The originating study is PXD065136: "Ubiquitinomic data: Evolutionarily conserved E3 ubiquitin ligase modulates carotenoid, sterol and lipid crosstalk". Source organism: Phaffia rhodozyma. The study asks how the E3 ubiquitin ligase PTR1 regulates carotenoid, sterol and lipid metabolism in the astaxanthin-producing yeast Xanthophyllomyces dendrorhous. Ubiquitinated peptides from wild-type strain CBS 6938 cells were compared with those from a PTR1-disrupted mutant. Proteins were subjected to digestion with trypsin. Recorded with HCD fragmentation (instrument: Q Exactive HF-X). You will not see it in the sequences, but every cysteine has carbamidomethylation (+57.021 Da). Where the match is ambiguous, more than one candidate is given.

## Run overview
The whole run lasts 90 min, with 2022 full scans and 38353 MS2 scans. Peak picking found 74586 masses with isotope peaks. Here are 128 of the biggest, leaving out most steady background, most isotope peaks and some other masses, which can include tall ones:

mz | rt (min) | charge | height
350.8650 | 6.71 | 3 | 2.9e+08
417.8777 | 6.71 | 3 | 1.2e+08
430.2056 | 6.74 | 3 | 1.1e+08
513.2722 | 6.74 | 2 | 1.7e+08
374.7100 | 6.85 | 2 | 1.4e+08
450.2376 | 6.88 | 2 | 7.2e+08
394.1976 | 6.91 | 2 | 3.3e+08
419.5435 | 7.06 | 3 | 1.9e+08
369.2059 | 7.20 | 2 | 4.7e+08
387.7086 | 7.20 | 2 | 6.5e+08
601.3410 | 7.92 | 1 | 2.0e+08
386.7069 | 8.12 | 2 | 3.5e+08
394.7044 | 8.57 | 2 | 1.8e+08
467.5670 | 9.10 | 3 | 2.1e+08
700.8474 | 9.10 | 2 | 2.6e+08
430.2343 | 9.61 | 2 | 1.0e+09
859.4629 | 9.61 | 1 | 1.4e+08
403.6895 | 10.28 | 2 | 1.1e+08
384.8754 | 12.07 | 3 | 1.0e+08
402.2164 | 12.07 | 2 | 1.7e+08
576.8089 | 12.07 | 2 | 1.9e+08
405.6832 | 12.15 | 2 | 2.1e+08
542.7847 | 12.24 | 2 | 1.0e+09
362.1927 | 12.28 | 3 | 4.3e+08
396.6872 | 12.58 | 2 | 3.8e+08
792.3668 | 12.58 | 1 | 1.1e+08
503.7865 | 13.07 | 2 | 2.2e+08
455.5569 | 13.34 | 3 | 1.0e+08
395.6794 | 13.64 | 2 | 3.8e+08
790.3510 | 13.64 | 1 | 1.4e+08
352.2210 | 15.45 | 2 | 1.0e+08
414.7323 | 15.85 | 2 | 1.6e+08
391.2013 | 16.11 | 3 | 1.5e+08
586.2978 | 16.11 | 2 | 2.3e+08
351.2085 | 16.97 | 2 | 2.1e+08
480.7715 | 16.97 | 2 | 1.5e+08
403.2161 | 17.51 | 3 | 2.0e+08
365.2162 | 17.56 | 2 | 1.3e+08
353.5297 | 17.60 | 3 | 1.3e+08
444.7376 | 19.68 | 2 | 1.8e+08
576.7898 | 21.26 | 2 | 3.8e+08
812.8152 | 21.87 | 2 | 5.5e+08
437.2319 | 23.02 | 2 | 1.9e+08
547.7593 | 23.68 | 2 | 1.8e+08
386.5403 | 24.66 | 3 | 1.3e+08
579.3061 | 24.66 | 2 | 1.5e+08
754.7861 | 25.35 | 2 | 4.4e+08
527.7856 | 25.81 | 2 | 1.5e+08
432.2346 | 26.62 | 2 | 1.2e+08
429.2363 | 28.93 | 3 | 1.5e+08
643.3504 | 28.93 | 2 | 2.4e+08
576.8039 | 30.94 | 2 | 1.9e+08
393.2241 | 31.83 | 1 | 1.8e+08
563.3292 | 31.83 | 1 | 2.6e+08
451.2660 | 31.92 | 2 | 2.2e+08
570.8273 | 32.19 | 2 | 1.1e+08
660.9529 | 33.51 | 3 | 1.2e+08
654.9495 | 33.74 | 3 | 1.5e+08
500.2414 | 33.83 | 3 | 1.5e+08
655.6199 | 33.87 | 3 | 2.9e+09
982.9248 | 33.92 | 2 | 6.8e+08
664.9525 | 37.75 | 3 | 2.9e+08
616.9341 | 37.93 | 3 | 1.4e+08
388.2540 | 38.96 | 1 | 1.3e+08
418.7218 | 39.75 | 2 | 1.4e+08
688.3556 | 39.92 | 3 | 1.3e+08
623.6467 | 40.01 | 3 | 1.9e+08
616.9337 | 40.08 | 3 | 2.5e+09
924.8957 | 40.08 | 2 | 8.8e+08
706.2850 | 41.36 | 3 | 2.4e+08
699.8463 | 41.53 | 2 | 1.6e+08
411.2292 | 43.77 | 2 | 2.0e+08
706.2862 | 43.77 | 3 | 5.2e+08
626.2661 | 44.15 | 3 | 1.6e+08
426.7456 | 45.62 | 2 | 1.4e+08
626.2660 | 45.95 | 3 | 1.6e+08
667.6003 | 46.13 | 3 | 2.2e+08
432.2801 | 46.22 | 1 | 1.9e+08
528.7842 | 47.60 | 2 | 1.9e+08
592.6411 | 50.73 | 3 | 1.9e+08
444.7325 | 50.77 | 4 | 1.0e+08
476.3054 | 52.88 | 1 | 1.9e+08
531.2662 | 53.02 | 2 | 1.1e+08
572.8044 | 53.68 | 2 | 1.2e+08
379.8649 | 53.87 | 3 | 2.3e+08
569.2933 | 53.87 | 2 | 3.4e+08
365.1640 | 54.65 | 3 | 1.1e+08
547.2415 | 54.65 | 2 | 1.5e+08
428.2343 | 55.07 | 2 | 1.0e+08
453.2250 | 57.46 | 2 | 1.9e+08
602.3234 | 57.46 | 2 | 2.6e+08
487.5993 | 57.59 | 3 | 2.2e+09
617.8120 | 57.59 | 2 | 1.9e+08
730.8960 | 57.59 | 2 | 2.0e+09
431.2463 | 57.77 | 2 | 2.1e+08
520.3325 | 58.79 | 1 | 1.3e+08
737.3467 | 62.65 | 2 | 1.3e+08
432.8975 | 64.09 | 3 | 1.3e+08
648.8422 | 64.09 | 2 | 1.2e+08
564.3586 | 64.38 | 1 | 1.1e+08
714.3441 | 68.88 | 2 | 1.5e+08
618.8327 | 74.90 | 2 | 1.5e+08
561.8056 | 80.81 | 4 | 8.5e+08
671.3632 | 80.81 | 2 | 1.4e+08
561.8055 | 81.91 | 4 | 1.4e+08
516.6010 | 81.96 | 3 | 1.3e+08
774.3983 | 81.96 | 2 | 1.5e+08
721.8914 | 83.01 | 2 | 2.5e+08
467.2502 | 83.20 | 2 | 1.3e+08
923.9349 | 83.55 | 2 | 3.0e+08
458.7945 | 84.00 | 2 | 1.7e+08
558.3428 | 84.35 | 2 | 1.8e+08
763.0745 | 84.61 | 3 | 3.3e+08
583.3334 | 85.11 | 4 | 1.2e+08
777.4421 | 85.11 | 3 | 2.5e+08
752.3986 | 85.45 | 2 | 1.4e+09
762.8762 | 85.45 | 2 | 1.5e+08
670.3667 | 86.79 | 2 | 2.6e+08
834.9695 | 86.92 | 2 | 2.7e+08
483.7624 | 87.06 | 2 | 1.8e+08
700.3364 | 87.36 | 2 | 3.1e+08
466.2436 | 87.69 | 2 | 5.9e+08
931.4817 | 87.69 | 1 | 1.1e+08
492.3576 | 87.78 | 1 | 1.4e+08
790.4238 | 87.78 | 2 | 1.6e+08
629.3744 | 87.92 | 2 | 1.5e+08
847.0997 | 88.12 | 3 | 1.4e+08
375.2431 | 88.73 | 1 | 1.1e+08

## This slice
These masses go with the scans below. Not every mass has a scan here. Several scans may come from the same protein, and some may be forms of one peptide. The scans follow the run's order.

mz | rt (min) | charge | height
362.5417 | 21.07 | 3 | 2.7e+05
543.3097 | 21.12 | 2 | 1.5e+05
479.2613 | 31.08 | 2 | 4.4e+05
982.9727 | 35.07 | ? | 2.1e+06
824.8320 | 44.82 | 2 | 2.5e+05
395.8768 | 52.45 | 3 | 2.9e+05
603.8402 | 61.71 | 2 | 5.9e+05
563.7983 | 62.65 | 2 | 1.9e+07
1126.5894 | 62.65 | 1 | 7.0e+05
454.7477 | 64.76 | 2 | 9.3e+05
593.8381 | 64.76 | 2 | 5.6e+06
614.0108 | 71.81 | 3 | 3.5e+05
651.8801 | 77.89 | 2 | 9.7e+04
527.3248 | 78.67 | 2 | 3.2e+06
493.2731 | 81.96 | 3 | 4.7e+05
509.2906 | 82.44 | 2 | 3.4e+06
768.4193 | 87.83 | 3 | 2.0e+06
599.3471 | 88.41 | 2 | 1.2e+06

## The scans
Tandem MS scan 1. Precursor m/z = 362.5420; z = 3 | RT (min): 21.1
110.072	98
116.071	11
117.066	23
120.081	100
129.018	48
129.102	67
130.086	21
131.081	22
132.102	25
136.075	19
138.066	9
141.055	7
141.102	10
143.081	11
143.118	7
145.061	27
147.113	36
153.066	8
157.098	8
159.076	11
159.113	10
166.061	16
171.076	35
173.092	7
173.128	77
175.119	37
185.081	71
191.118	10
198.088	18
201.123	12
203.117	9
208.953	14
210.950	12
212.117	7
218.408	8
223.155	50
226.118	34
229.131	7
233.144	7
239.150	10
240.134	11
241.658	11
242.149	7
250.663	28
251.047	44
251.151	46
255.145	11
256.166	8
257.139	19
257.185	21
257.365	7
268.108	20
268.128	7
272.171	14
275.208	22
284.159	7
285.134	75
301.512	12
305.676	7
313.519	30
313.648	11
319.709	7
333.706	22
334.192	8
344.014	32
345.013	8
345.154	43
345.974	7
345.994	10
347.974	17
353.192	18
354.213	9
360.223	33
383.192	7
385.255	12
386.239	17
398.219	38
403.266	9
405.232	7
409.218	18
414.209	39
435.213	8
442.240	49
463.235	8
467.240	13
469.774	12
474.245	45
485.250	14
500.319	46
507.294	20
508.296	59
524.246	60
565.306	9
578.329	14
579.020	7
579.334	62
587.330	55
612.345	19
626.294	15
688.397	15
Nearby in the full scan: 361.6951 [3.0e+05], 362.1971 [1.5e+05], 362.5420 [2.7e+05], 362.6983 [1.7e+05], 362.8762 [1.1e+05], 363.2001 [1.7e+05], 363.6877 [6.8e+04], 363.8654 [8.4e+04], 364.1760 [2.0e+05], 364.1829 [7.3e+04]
Fragment ions: {"y1 +K": 147.113, "y2 +K": 275.208, "y3 +Q": 403.266, "y4 +P": 500.319, "y4^2+": 250.663, "y6 +ST": 688.397, "y8^2+ +HL": 469.774, "y8^3+": 313.519, "b2 +FH": 285.134, "b3 +L": 398.219, "b4 +S": 485.250, "y1-H2O": 129.102, "y1-NH3": 130.086, "y3-H2O": 385.255, "y3-NH3": 386.239, "y4-NH3^2+": 242.149, "b4-H2O": 467.240, "a2": 257.139, "internal PQK": 354.213, "immonium H": 110.072, "immonium F": 120.081}
Sequence: FHLSTPQKK
ID confidence: secure
Other possibilities: -
From: Arp2/3 complex 34 kDa subunit (A0A0F7SPX9, Phaffia rhodozyma)

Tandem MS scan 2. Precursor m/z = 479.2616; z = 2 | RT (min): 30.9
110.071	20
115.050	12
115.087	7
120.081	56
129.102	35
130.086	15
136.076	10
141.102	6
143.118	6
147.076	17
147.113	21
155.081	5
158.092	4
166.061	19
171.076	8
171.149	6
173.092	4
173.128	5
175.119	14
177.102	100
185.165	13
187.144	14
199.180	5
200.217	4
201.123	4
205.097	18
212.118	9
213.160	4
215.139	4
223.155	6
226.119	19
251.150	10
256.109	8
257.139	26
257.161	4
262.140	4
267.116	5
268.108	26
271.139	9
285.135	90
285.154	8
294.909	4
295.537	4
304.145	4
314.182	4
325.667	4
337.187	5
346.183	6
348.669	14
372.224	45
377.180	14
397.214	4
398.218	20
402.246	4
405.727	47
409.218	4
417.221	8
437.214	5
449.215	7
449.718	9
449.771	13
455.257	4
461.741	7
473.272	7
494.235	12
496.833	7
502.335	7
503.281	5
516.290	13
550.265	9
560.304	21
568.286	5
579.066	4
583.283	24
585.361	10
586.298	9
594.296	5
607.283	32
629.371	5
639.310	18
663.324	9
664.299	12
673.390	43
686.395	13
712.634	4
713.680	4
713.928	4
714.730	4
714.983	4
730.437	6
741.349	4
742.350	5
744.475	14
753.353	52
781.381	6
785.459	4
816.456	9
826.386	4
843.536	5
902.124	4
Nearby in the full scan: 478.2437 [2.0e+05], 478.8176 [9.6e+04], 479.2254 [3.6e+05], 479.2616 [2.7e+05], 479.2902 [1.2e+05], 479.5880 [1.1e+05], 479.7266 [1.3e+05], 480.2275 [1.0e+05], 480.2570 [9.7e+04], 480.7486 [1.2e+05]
Compared with scan 1, this peptide measures about 128.10 Da lighter. Shared peaks include that scan's b2, b3 and y1. Moved by the same mass, divided by the ion's charge: scan 1's y4 to 372.224 (y3 here), y6 to 560.304 (y5 here), y8^2+ to 405.727 (y7^2+ here).
Fragment ions: {"y1 +K": 147.113, "y3 +PQ": 372.224, "y4 +T": 473.272, "y5 +S": 560.304, "y6 +L": 673.390, "y7^2+ +H": 405.727, "b2 +FH": 285.135, "b3 +L": 398.218, "b5 +ST": 586.298, "y1-H2O": 129.102, "y1-NH3": 130.086, "y2-H2O": 257.161, "y4-H2O": 455.257, "y7-NH3^2+": 397.214, "b5-H2O": 568.286, "a2": 257.139, "immonium H": 110.071, "immonium F": 120.081}
Sequence: FHLSTPQK
ID confidence: secure
Other possibilities: -
From: Arp2/3 complex 34 kDa subunit (A0A0F7SPX9, Phaffia rhodozyma)
Probable second peptide in the scan: ATVGIVAGGGR [z=2] - b2 173.092, y1 175.119, y4 346.183, y5 417.221, y6 516.290, y7 629.371, y8 686.395, y9 785.459

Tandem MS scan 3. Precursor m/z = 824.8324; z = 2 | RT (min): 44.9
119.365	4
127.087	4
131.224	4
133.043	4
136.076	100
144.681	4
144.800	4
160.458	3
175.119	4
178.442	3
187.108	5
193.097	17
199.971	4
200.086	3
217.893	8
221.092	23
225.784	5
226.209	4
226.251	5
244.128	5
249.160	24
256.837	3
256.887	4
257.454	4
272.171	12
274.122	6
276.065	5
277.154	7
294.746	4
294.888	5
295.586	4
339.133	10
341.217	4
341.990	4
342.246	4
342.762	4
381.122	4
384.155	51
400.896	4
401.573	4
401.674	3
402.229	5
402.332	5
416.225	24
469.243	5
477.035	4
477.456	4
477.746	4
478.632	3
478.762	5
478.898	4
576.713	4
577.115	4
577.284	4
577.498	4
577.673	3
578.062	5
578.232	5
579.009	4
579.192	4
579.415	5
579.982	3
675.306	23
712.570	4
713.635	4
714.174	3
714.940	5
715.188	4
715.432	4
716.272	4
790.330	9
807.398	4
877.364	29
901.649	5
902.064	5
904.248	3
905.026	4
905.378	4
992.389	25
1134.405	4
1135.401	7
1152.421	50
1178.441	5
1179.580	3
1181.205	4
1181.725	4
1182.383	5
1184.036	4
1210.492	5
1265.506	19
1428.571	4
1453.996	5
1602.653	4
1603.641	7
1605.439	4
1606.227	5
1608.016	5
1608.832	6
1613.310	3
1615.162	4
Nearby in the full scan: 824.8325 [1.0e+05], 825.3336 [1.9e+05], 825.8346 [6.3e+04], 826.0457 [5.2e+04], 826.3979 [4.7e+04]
Fragment ions: {"y1 +R": 175.119, "y2 +P": 272.171, "y4 +GS": 416.225, "y7 +GSD": 675.306, "y8 +D": 790.330, "y9 +S": 877.364, "y10 +D": 992.389, "y11 +C": 1152.421, "y11^2+": 576.713, "y12 +I": 1265.506, "y13 +Y": 1428.571, "b2 +GY": 221.092, "b3 +Y": 384.155, "y11-H2O": 1134.405, "y11-NH3": 1135.401, "a2": 193.097, "internal YI-CO": 249.160, "internal IC": 274.122, "internal CD": 276.065, "internal YI": 277.154, "immonium C(cam)": 133.043, "immonium Y": 136.076}
Sequence: GYYICDSDGSDGSPR
ID confidence: secure
Other possibilities: -
From: glutamate--tRNA ligase (A0A0F7SPM3, Phaffia rhodozyma)

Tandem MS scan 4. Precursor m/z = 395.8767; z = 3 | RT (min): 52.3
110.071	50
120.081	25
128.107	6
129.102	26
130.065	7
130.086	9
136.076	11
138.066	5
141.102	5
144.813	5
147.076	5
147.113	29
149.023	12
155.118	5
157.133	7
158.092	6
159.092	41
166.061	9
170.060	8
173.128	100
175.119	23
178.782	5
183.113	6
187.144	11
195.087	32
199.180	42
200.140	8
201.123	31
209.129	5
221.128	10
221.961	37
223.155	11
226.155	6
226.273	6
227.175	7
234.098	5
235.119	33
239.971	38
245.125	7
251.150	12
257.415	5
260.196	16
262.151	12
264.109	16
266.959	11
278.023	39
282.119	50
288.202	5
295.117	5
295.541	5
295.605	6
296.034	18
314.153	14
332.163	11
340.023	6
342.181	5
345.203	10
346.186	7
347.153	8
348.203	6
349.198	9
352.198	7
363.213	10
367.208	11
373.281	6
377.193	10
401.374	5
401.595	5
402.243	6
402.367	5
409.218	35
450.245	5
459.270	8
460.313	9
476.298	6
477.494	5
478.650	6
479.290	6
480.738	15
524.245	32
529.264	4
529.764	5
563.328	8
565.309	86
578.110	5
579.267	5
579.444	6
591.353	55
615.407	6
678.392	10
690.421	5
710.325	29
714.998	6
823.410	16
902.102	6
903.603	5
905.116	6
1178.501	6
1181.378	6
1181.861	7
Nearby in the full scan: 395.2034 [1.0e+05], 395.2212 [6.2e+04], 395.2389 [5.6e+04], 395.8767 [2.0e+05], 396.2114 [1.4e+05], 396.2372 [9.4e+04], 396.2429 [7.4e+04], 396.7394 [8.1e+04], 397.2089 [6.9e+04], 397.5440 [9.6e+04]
Fragment ions: {"y1 +R": 175.119, "y2 +S": 262.151, "y3 +F": 409.218, "y4 +D": 524.245, "y5 +W": 710.325, "y6 +I": 823.410, "y7^2+ +H": 480.738, "y8^2+ +P": 529.264, "b2 +KP": 226.155, "b3 +H": 363.213, "b4 +I": 476.298, "y1-NH3": 158.092, "y2-NH3": 245.125, "y5-NH3^2+": 347.153, "b2-NH3": 209.129, "b3-H2O": 345.203, "b3-NH3": 346.186, "b4-NH3": 459.270, "internal PHI": 348.203, "immonium H": 110.071, "immonium F": 120.081, "immonium W": 159.092, "y8^2+ isotope": 529.764}
Sequence: KPHIWDFSR
ID confidence: secure
Other possibilities: -
From: glutamate--tRNA ligase (A0A0F7SPM3, Phaffia rhodozyma)
Probable second peptide in the scan: TVMSIIK [z=2] - y1 147.113, b2 201.123, y2 260.196, b3 332.163, y3 373.281, y4 460.313, y5 591.353, y6 690.421

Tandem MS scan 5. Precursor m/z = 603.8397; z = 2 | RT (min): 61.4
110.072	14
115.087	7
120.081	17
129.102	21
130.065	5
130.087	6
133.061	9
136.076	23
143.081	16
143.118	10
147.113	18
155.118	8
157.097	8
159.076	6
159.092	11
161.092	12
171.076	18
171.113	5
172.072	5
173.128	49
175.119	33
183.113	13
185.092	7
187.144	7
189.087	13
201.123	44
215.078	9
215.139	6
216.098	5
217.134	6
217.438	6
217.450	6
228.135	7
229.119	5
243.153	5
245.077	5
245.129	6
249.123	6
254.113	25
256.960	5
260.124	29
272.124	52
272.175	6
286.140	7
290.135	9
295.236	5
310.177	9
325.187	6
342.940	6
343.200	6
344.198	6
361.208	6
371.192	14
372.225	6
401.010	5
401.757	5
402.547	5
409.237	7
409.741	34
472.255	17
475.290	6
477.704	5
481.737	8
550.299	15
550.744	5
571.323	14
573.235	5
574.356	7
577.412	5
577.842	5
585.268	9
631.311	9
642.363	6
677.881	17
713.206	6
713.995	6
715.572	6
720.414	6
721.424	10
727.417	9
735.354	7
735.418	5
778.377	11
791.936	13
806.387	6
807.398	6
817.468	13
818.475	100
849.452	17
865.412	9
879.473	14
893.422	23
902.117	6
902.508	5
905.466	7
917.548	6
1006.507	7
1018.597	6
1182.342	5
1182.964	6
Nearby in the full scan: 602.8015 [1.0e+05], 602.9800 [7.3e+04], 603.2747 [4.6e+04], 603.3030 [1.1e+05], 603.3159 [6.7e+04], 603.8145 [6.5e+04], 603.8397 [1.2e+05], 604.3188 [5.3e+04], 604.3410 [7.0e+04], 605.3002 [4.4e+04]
Fragment ions: {"y1 +K": 147.113, "y4 +QVT": 475.290, "y5 +V": 574.356, "y6 +F": 721.424, "y7 +P": 818.475, "y7^2+": 409.741, "y8 +V": 917.548, "y9 +T": 1018.597, "b2 +TS": 189.087, "b3 +T": 290.135, "y1-H2O": 129.102, "y1-NH3": 130.087, "b2-H2O": 171.076, "b3-H2O": 272.124, "b4-H2O": 371.192, "a2": 161.092, "internal VPF": 344.198, "internal PFVQ": 472.255, "internal PFVQV": 571.323, "immonium F": 120.081}
Sequence: TSTVPFVQVTK
ID confidence: secure
Other possibilities: -
From: glutamate--tRNA ligase (A0A0F7SPM3, Phaffia rhodozyma)

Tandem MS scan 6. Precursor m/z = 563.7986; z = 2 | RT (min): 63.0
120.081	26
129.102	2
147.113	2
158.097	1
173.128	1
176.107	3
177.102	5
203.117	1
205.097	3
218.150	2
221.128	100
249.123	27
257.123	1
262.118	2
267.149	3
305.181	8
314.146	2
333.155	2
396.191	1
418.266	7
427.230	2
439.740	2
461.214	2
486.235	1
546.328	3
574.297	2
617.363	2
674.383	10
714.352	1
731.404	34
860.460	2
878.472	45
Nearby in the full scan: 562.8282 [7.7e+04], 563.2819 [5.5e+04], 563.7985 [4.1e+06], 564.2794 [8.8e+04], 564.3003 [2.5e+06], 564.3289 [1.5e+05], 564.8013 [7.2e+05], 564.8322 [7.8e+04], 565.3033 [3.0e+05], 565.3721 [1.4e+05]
Fragment ions: {"y1 +K": 147.113, "y2 +A": 218.150, "y3 +S": 305.181, "y4 +L": 418.266, "y5 +Q": 546.328, "y6 +A": 617.363, "y7 +G": 674.383, "y8 +G": 731.404, "y9 +F": 878.472, "y9^2+": 439.740, "b2 +TF": 249.123, "b3 +F": 396.191, "y1-H2O": 129.102, "y9-H2O": 860.460, "a2": 221.128, "internal FG-CO": 177.102, "internal FG": 205.097, "internal GAQ": 257.123, "internal FGG": 262.118, "internal GGAQ": 314.146, "internal FGGA": 333.155, "immonium F": 120.081}
Sequence: TFFGGAQLSAK
ID confidence: secure
Other possibilities: -
From: glutamate--tRNA ligase (A0A0F7SPM3, Phaffia rhodozyma)

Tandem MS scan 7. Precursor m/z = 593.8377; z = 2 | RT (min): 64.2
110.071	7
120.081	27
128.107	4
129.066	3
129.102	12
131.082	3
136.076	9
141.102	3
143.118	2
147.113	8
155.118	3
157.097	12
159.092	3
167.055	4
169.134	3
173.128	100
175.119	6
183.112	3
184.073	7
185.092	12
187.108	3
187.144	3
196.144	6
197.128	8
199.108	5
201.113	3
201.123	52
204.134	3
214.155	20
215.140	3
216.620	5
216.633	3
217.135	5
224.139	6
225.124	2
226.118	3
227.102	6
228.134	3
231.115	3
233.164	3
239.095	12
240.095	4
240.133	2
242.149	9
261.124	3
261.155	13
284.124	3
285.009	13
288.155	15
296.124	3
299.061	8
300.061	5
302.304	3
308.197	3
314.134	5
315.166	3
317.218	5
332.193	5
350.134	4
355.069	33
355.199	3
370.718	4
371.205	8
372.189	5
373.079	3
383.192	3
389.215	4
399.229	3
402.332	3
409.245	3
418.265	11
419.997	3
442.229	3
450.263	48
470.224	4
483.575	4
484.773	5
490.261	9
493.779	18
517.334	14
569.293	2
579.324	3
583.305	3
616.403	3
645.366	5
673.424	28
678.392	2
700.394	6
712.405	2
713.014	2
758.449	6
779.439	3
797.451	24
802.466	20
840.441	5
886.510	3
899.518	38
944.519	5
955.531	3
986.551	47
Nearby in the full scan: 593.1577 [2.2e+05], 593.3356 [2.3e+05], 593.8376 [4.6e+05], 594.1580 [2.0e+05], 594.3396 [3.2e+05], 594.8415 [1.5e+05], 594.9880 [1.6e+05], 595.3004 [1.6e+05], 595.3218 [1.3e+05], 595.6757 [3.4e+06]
Fragment ions: {"y1 +K": 147.113, "y3 +GL": 317.218, "y4 +T": 418.265, "y5 +V": 517.334, "y6 +V": 616.403, "y7 +G": 673.424, "y8 +E": 802.466, "y9 +P": 899.518, "y9^2+": 450.263, "y10 +S": 986.551, "y10^2+": 493.779, "b2 +TV": 201.123, "b3 +S": 288.155, "y1-H2O": 129.102, "y10-H2O^2+": 484.773, "b2-H2O": 183.112, "a2": 173.128, "internal GV": 157.097, "internal SP": 185.092, "internal VS": 187.108, "internal PE-CO": 199.108, "internal PE": 227.102, "internal PEG": 284.124, "internal SPE-H2O": 296.124, "internal SPE": 314.134, "internal PEGV": 383.192, "internal PEGVVT": 583.305}
Sequence: TVSPEGVVTGLK
ID confidence: secure
Other possibilities: -
From: glutamate--tRNA ligase (A0A0F7SPM3, Phaffia rhodozyma)

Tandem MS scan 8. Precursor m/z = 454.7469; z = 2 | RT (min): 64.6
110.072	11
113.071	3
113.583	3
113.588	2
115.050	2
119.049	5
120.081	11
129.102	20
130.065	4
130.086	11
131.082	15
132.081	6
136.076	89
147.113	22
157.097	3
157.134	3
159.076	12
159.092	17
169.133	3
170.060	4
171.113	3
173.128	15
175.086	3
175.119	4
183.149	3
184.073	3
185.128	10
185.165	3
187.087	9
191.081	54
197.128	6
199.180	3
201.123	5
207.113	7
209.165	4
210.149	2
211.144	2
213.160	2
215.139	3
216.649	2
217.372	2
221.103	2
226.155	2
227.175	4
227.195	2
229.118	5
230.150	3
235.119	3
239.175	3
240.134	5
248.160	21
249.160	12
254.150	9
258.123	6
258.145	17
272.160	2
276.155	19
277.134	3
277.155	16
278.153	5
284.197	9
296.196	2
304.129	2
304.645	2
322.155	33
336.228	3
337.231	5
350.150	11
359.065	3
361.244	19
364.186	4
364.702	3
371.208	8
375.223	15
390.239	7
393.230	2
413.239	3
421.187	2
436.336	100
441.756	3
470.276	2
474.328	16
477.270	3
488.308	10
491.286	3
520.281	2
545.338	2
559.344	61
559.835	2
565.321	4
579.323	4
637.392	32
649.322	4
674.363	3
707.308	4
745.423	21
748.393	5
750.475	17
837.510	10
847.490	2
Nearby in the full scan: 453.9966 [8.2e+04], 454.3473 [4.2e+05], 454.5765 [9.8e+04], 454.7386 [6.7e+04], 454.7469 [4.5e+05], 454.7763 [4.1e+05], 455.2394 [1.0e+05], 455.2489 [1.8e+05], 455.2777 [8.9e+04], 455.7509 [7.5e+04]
Fragment ions: {"y1 +K": 147.113, "y2 +E": 276.155, "y3 +V": 375.223, "y4 +L": 488.308, "y5 +A": 559.344, "y6 +W": 745.423, "b2 +YW": 350.150, "b3 +A": 421.187, "y1-H2O": 129.102, "y1-NH3": 130.086, "y2-H2O": 258.145, "y6-NH3^2+": 364.702, "a2": 322.155, "internal ALV": 284.197, "internal WAL": 371.208, "internal ALVE": 413.239, "internal WALV": 470.276, "immonium Y": 136.076, "immonium W": 159.092}
Sequence: YWALVEK
ID confidence: secure
Other possibilities: -
From: glutamate--tRNA ligase (A0A0F7SPM3, Phaffia rhodozyma)
Probable second peptide in the scan: ASLYILTK [z=2] - b2 159.076, y2 248.160, b3 272.160, y3 361.244, y4 474.328, y5 637.392, y6 750.475, y7 837.510

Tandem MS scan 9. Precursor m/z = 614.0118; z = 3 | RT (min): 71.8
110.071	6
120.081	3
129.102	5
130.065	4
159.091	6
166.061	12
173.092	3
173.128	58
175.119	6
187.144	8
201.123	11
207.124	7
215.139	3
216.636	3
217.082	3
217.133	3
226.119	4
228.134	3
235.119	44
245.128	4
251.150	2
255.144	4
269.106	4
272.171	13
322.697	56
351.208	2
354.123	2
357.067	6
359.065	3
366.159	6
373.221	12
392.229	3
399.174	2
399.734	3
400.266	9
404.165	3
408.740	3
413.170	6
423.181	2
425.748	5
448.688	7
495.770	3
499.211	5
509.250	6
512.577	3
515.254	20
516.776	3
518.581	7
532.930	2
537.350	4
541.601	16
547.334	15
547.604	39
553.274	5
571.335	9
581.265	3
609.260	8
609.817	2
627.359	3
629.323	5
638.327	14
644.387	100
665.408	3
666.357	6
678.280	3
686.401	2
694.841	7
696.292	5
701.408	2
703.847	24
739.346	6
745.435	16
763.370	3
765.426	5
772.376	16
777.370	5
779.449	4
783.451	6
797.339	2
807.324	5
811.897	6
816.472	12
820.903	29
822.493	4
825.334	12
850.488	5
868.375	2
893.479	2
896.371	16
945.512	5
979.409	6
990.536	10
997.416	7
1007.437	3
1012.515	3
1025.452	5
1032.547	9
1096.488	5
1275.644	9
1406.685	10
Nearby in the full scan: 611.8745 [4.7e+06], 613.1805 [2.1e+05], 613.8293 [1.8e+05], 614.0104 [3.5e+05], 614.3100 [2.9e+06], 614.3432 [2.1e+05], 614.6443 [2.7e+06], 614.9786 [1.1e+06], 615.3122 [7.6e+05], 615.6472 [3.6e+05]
Fragment ions: {"y1 +R": 175.119, "y4 +YTN": 553.274, "y5 +L": 666.357, "y6 +V": 765.426, "y7 +Q": 893.479, "y8 +P": 990.536, "y8^2+": 495.770, "b5": 537.350, "b6 +Q": 665.408, "b7 +N": 779.449, "b8 +A": 850.488, "b8^2+": 425.748, "a8": 822.493}
Sequence: RLPGIQNAPQVLYTNR
ID confidence: secure
Other possibilities: -
From: Arp2/3 complex 34 kDa subunit (A0A0F7SPX9, Phaffia rhodozyma)
Probable second peptide in the scan: SIPHMGWSEATPFKPR [z=3] - b2 201.123, y2 272.171, y3 400.266, y4 547.334, y5 644.387, y6 745.435, y7 816.472, y8 945.512, b9 1025.452, y9 1032.547, b10 1096.488, y11 1275.644, y12 1406.685

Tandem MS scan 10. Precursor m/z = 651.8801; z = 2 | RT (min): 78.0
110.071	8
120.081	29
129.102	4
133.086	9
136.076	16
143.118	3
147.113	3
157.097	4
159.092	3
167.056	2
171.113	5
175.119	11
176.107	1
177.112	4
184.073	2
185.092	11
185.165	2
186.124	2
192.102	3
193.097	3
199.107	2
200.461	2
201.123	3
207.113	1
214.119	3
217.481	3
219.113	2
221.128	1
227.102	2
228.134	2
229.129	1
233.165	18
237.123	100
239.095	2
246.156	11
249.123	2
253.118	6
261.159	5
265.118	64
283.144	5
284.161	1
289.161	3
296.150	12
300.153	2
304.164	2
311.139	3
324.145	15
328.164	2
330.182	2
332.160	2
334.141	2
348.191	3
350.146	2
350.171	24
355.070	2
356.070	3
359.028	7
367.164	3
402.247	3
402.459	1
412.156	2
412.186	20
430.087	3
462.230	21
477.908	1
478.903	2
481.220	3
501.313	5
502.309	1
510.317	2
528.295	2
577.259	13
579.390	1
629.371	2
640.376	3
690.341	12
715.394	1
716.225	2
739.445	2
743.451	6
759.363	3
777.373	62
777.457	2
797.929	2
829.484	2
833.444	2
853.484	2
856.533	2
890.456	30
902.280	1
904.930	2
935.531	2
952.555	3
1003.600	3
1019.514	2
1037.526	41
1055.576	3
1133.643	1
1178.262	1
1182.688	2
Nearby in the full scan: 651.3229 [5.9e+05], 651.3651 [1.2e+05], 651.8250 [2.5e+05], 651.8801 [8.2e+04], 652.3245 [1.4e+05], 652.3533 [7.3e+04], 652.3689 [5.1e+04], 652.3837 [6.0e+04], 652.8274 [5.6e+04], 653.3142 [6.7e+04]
Fragment ions: {"y1 +R": 175.119, "y2 +N": 289.161, "y3 +L": 402.247, "y4 +V": 501.313, "y5 +K(gg)": 743.451, "y6 +L": 856.533, "y7 +F": 1003.600, "y7^2+": 502.309, "b2 +VA": 171.113, "b3 +E": 300.153, "a2": 143.118, "immonium F": 120.081}
Sequence: VAEFLK(gg)VLNR
ID confidence: probable
Other possibilities: -
From: Arp2/3 complex 34 kDa subunit (A0A0F7SPX9, Phaffia rhodozyma)
Probable second peptide in the scan: TYFISLDSEAR [z=2] - y2 246.156, b2 265.118, b3 412.186, y4 462.230, y5 577.259, y6 690.341, y7 777.373, y8 890.456, y9 1037.526

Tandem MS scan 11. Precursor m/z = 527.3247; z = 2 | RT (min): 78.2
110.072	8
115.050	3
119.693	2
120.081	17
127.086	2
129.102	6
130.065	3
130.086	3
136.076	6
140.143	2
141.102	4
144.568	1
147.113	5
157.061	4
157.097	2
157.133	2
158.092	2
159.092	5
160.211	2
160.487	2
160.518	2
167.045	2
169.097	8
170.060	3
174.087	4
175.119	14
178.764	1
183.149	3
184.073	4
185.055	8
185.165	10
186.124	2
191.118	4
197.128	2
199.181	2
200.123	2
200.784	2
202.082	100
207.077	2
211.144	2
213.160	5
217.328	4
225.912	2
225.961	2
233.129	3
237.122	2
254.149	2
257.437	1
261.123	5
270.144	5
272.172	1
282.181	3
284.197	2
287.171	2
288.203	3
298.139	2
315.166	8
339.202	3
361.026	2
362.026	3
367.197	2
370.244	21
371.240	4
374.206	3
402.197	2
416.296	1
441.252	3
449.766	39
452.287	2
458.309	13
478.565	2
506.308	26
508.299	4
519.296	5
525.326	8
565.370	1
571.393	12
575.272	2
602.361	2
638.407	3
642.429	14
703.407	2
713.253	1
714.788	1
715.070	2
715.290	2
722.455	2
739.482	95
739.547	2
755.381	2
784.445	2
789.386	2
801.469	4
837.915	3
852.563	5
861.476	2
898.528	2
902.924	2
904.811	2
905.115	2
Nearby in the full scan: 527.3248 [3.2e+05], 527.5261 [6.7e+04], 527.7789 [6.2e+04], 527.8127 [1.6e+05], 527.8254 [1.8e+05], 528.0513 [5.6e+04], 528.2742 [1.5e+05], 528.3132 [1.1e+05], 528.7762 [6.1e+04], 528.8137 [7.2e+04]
Fragment ions: {"y1 +R": 175.119, "y2 +I": 288.203, "y4 +GI": 458.309, "y5 +I": 571.393, "y6 +A": 642.429, "y7 +P": 739.482, "y7^2+": 370.244, "y8 +L": 852.563, "b2 +SN": 202.082, "b3 +L": 315.166, "y1-NH3": 158.092, "y7-NH3": 722.455, "b2-H2O": 184.073, "b2-NH3": 185.055, "b3-NH3": 298.139, "a2": 174.087, "a3": 287.171, "internal PA-CO": 141.102, "internal PA": 169.097, "internal LP-CO": 183.149, "internal LP": 211.144, "internal LPA": 282.181, "internal IGI": 284.197, "internal PAIG": 339.202, "internal PAIGI": 452.287, "internal PAIGII": 565.370}
Sequence: SNLPAIGIIR
ID confidence: secure
Other possibilities: -
From: glutamate--tRNA ligase (A0A0F7SPM3, Phaffia rhodozyma)

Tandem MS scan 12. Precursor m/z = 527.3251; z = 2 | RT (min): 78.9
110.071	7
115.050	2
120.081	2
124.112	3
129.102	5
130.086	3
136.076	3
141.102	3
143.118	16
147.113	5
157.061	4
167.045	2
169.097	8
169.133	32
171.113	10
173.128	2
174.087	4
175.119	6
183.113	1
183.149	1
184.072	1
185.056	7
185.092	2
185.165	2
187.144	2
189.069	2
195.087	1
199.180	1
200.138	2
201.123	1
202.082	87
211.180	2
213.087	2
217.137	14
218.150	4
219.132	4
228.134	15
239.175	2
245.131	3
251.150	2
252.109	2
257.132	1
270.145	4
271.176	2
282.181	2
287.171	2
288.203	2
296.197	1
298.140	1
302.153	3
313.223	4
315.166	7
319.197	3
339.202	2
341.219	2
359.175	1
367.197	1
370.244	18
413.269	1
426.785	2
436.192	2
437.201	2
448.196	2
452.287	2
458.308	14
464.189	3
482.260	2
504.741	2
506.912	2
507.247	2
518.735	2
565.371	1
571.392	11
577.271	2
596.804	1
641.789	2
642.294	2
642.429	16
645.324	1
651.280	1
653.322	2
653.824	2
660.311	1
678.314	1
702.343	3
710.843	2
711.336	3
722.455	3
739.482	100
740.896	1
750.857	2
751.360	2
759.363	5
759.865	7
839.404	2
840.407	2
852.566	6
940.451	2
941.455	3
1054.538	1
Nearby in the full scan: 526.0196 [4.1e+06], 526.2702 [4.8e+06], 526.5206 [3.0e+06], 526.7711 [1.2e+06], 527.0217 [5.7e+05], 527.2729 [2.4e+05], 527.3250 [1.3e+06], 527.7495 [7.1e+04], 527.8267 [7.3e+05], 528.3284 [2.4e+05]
The same precursor as scan 11. The peaks in common include scan 11's y1, y2, y4, y5, y6, y7, y7^2+ and y8.
Fragment ions: {"y1 +R": 175.119, "y2 +I": 288.203, "y4 +GI": 458.308, "y5 +I": 571.392, "y6 +A": 642.429, "y7 +P": 739.482, "y7^2+": 370.244, "y8 +L": 852.566, "y8^2+": 426.785, "b2 +SN": 202.082, "b3 +L": 315.166, "y2-NH3": 271.176, "y7-NH3": 722.455, "b2-H2O": 184.072, "b2-NH3": 185.056, "b3-NH3": 298.140, "a2": 174.087, "a3": 287.171, "internal PA-CO": 141.102, "internal IG-CO": 143.118, "internal PA": 169.097, "internal IG": 171.113, "internal NL-CO": 200.138, "internal NL": 228.134, "internal LPA": 282.181, "internal PAIG": 339.202, "internal PAIGI": 452.287, "internal PAIGII": 565.371}
Sequence: SNLPAIGIIR
ID confidence: secure
Other possibilities: -
From: glutamate--tRNA ligase (A0A0F7SPM3, Phaffia rhodozyma)

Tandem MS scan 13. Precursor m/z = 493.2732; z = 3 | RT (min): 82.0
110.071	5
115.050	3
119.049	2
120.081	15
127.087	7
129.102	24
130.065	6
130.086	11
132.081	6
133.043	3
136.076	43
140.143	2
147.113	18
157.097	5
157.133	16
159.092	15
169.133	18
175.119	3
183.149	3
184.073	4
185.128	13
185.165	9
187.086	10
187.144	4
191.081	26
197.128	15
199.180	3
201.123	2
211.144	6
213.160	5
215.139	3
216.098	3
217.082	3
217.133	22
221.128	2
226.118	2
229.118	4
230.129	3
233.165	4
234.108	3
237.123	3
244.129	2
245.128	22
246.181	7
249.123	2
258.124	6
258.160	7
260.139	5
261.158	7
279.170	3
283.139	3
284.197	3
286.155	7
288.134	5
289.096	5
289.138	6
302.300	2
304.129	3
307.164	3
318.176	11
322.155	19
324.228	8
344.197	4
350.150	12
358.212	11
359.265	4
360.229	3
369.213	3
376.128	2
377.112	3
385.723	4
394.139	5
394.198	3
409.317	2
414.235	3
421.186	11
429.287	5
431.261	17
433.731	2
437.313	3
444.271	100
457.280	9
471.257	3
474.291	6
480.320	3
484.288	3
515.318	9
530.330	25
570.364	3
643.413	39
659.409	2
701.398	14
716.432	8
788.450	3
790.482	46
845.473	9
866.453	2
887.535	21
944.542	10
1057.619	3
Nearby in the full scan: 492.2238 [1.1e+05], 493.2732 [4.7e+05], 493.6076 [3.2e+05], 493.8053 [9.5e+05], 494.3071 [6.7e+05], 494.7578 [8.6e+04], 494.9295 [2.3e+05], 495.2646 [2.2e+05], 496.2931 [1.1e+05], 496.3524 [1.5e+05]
Relative to scan 8, the neutral mass is about 569.32 Da heavier. Recurring here: scan 8's b2, b3 and y1. Shifted by that mass: scan 8's y2 to 845.473 (y6 here), y3 to 944.542 (y7 here), y4 to 1057.619 (y8 here).
Fragment ions: {"y1 +K": 147.113, "y2 +V": 246.181, "y3 +L": 359.265, "y4 +D": 474.291, "y5 +K(gg)": 716.432, "y6 +E": 845.473, "y7 +V": 944.542, "y8 +L": 1057.619, "b2 +YW": 350.150, "b3 +A": 421.186, "y1-H2O": 129.102, "y1-NH3": 130.086, "y6-H2O^2+": 414.235, "a2": 322.155, "immonium Y": 136.076, "immonium W": 159.092}
Sequence: YWALVEK(gg)DLVK
ID confidence: secure
Other possibilities: -
From: glutamate--tRNA ligase (A0A0F7SPM3, Phaffia rhodozyma)
Probable second peptide in the scan: VPFLVLGNK [z=2] - b2 197.128, y2 261.158, y3 318.176, b3 344.197, y4 431.261, b4 457.280, y5 530.330, y6 643.413, y7 790.482, y8 887.535

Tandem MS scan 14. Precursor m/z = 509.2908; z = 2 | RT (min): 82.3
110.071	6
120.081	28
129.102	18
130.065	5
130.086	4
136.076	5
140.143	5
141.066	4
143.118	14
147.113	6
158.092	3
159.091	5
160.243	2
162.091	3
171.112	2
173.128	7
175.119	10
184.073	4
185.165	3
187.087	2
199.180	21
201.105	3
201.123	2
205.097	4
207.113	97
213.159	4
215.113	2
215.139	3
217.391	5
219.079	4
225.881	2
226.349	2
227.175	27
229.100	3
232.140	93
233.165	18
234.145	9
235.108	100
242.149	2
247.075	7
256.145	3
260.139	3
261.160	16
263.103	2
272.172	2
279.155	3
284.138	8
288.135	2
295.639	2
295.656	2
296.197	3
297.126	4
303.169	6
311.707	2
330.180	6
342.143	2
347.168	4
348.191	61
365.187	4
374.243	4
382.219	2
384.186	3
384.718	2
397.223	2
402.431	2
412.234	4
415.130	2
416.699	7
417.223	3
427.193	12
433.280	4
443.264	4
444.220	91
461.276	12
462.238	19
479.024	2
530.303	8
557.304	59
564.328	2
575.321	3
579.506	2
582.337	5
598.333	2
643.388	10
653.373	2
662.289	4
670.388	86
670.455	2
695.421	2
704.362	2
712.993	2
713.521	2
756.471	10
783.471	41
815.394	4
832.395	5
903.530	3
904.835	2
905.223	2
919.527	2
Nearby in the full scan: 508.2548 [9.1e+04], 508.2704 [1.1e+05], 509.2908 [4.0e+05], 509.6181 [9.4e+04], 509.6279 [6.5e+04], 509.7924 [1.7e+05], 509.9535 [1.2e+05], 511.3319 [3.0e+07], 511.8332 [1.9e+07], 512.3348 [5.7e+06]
Fragment ions: {"y1 +R": 175.119, "y2 +G": 232.140, "y3 +D": 347.168, "y4 +P": 444.220, "y5 +I": 557.304, "y5^2+": 279.155, "y6 +L": 670.388, "y7 +I": 783.471, "b2 +SF": 235.108, "b3 +I": 348.191, "b4 +L": 461.276, "y1-NH3": 158.092, "y2-NH3": 215.113, "y4-NH3": 427.193, "b3-H2O": 330.180, "b4-H2O": 443.264, "a2": 207.113, "a4": 433.280, "internal IL-CO": 199.180, "internal IL": 227.175, "internal FI-CO": 233.165, "internal FI": 261.160, "internal FIL": 374.243, "immonium F": 120.081}
Sequence: SFILIPDGR
ID confidence: secure
Other possibilities: -
From: glutamate--tRNA ligase (A0A0F7SPM3, Phaffia rhodozyma)
Probable second peptide in the scan: GIKPWIQELPMSK [z=3] - y1 147.113, b2 171.112, y2 234.145, y3 365.187, y4 462.238, y5 575.321, b5 582.337, b6 695.421, y6 704.362

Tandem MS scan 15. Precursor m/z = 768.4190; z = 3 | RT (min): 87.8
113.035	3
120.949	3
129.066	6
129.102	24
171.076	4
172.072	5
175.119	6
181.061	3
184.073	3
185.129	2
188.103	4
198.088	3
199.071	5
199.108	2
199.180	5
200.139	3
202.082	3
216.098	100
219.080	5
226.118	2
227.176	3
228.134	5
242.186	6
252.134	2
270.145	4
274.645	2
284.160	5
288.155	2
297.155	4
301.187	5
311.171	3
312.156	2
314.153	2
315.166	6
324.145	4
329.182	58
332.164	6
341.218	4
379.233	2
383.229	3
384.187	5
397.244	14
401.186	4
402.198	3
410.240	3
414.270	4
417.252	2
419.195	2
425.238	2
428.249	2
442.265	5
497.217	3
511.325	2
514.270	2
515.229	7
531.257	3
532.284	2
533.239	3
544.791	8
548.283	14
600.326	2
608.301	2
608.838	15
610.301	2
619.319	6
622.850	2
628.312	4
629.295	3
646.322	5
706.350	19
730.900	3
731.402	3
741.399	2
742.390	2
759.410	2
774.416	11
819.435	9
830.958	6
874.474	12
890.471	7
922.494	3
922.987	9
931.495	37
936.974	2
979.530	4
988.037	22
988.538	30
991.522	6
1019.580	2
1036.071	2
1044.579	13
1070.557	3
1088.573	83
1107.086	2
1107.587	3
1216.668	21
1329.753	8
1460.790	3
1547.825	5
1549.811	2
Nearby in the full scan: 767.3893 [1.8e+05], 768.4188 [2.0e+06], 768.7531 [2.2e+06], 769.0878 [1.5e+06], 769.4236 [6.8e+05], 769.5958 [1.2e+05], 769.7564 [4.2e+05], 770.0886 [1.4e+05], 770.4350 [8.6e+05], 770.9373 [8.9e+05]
Fragment ions: {"y1 +R": 175.119, "y3^2+ +FE": 226.118, "y4 +P": 548.283, "y4^2+": 274.645, "y5 +A": 619.319, "y6 +S": 706.350, "y7 +I": 819.435, "y8 +A": 890.471, "y9 +T": 991.522, "y10 +P": 1088.573, "y10^2+": 544.791, "y11 +K": 1216.668, "y11^2+": 608.838, "y12 +I": 1329.753, "y13 +M": 1460.790, "y13^2+": 730.900, "y14 +S": 1547.825, "y14^2+": 774.416, "y15^2+ +L": 830.958, "y16^2+ +S": 874.474, "y17^2+ +N": 931.495, "y18^2+ +I": 988.037, "y19^2+ +L": 1044.579, "b2 +TN": 216.098, "b3 +L": 329.182, "b4 +I": 442.265, "y4-NH3": 531.257, "y11-NH3^2+": 600.326, "y17-H2O^2+": 922.494, "y17-NH3^2+": 922.987, "y18-NH3^2+": 979.530, "y19-NH3^2+": 1036.071, "b2-H2O": 198.088, "b2-NH3": 199.071, "b3-H2O": 311.171, "b3-NH3": 312.156, "b4-NH3": 425.238, "b10-NH3": 1070.557, "a2": 188.103, "a3": 301.187, "a4": 414.270, "internal NS-H2O": 184.073, "internal AI": 185.129, "internal PT": 199.108, "internal LI-CO": 199.180, "internal NL-CO": 200.139, "internal NS": 202.082, "internal SM": 219.080, "internal LI": 227.176, "internal NL": 228.134, "internal IK": 242.186, "internal PTA-H2O": 252.134, "internal PTA": 270.145, "internal SLS": 288.155, "internal INS-H2O": 297.155, "internal LSM-H2O": 314.153, "internal INS": 315.166, "internal LSM": 332.164, "internal NLI": 341.218, "internal PTAI": 383.229, "internal NSLS": 402.198, "internal SLSM": 419.195, "internal LINS": 428.249, "y13^2+ isotope": 731.402, "y18^2+ isotope": 988.538}
Sequence: TNLINSLSMIKPTAISAPFER
ID confidence: secure
Other possibilities: -
From: Arp2/3 complex 34 kDa subunit (A0A0F7SPX9, Phaffia rhodozyma)

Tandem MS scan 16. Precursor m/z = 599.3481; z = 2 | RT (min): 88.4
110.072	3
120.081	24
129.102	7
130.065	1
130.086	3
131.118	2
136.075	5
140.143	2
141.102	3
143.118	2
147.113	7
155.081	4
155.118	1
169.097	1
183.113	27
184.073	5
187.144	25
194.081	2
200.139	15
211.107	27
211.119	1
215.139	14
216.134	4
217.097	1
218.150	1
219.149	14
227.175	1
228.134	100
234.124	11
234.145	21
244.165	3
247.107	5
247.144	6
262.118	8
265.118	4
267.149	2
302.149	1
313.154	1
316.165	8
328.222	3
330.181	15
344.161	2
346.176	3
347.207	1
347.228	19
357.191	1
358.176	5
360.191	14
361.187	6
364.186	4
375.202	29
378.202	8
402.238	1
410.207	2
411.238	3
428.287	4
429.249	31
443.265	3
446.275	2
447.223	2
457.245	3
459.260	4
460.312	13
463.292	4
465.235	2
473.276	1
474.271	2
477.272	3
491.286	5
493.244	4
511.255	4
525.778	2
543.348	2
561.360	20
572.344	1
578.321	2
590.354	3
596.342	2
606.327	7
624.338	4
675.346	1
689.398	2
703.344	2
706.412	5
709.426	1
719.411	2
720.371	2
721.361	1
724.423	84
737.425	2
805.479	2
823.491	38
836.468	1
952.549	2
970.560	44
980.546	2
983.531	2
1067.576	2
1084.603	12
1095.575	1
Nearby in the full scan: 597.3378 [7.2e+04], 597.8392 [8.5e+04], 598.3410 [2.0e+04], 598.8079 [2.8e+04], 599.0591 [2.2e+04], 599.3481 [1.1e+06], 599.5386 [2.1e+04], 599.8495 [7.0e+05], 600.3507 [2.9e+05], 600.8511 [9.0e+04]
Fragment ions: {"y1 +K": 147.113, "y2 +S": 234.145, "y3 +L": 347.228, "y4 +L": 460.312, "y5 +T": 561.360, "y6 +Y": 724.423, "y7 +V": 823.491, "y8 +F": 970.560, "y9 +N": 1084.603, "b2 +LN": 228.134, "b3 +F": 375.202, "b4 +V": 474.271, "y1-H2O": 129.102, "y1-NH3": 130.086, "y2-H2O": 216.134, "y5-H2O": 543.348, "y6-H2O": 706.412, "y7-H2O": 805.479, "y8-H2O": 952.549, "y8-NH3^2+": 477.272, "y9-NH3": 1067.576, "b2-NH3": 211.107, "b3-H2O": 357.191, "b3-NH3": 358.176, "b4-NH3": 457.245, "b6-H2O": 720.371, "b6-NH3": 721.361, "a2": 200.139, "a3": 347.207, "a4": 446.275, "internal TL-CO": 187.144, "internal TL": 215.139, "internal FV-CO": 219.149, "internal LL": 227.175, "internal NF-CO": 234.124, "internal YT-H2O": 247.107, "internal FV": 247.144, "internal NF": 262.118, "internal YT": 265.118, "internal TLL": 328.222, "internal VYT-H2O": 346.176, "internal YTL-H2O": 360.191, "internal NFV": 361.187, "internal VYT": 364.186, "internal YTL": 378.202, "internal FVY": 410.207, "internal YTLL": 491.286, "internal FVYT": 511.255, "immonium F": 120.081, "immonium Y": 136.075}
Sequence: LNFVYTLLSK
ID confidence: secure
Other possibilities: -
From: glutamate--tRNA ligase (A0A0F7SPM3, Phaffia rhodozyma)

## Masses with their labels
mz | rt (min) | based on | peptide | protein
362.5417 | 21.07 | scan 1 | FHLSTPQKK | Arp2/3 complex 34 kDa subunit (A0A0F7SPX9)
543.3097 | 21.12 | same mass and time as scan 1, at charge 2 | FHLSTPQKK | Arp2/3 complex 34 kDa subunit (A0A0F7SPX9)
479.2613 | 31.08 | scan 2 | FHLSTPQK | Arp2/3 complex 34 kDa subunit (A0A0F7SPX9)
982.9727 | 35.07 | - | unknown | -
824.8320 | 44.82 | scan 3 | GYYICDSDGSDGSPR | glutamate--tRNA ligase (A0A0F7SPM3)
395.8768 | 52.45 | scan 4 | KPHIWDFSR | glutamate--tRNA ligase (A0A0F7SPM3)
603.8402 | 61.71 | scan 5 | TSTVPFVQVTK | glutamate--tRNA ligase (A0A0F7SPM3)
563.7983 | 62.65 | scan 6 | TFFGGAQLSAK | glutamate--tRNA ligase (A0A0F7SPM3)
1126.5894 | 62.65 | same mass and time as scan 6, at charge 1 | TFFGGAQLSAK | glutamate--tRNA ligase (A0A0F7SPM3)
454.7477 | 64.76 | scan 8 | YWALVEK | glutamate--tRNA ligase (A0A0F7SPM3)
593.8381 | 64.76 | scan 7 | TVSPEGVVTGLK | glutamate--tRNA ligase (A0A0F7SPM3)
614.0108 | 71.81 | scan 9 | RLPGIQNAPQVLYTNR | Arp2/3 complex 34 kDa subunit (A0A0F7SPX9)
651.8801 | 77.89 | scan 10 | VAEFLK(gg)VLNR | Arp2/3 complex 34 kDa subunit (A0A0F7SPX9)
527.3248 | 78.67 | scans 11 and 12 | SNLPAIGIIR | glutamate--tRNA ligase (A0A0F7SPM3)
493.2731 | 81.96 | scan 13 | YWALVEK(gg)DLVK | glutamate--tRNA ligase (A0A0F7SPM3)
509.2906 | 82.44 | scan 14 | SFILIPDGR | glutamate--tRNA ligase (A0A0F7SPM3)
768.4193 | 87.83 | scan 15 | TNLINSLSMIKPTAISAPFER | Arp2/3 complex 34 kDa subunit (A0A0F7SPX9)
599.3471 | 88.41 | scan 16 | LNFVYTLLSK | glutamate--tRNA ligase (A0A0F7SPM3)

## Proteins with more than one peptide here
- Scans 1, 2, 9, 10 and 15: 5 peptides of Arp2/3 complex 34 kDa subunit (A0A0F7SPX9, Phaffia rhodozyma). These scans cover residues 37-45, 104-124, 195-210 and 278-287 of its 312 residues.
- Scans 3, 4, 5, 6, 7, 8, 11, 12, 13, 14 and 16: 10 peptides of glutamate--tRNA ligase (A0A0F7SPM3, Phaffia rhodozyma). These scans cover residues 82-92, 105-115, 125-134, 407-425, 497-507, 572-583 and 670-693 of its 811 residues.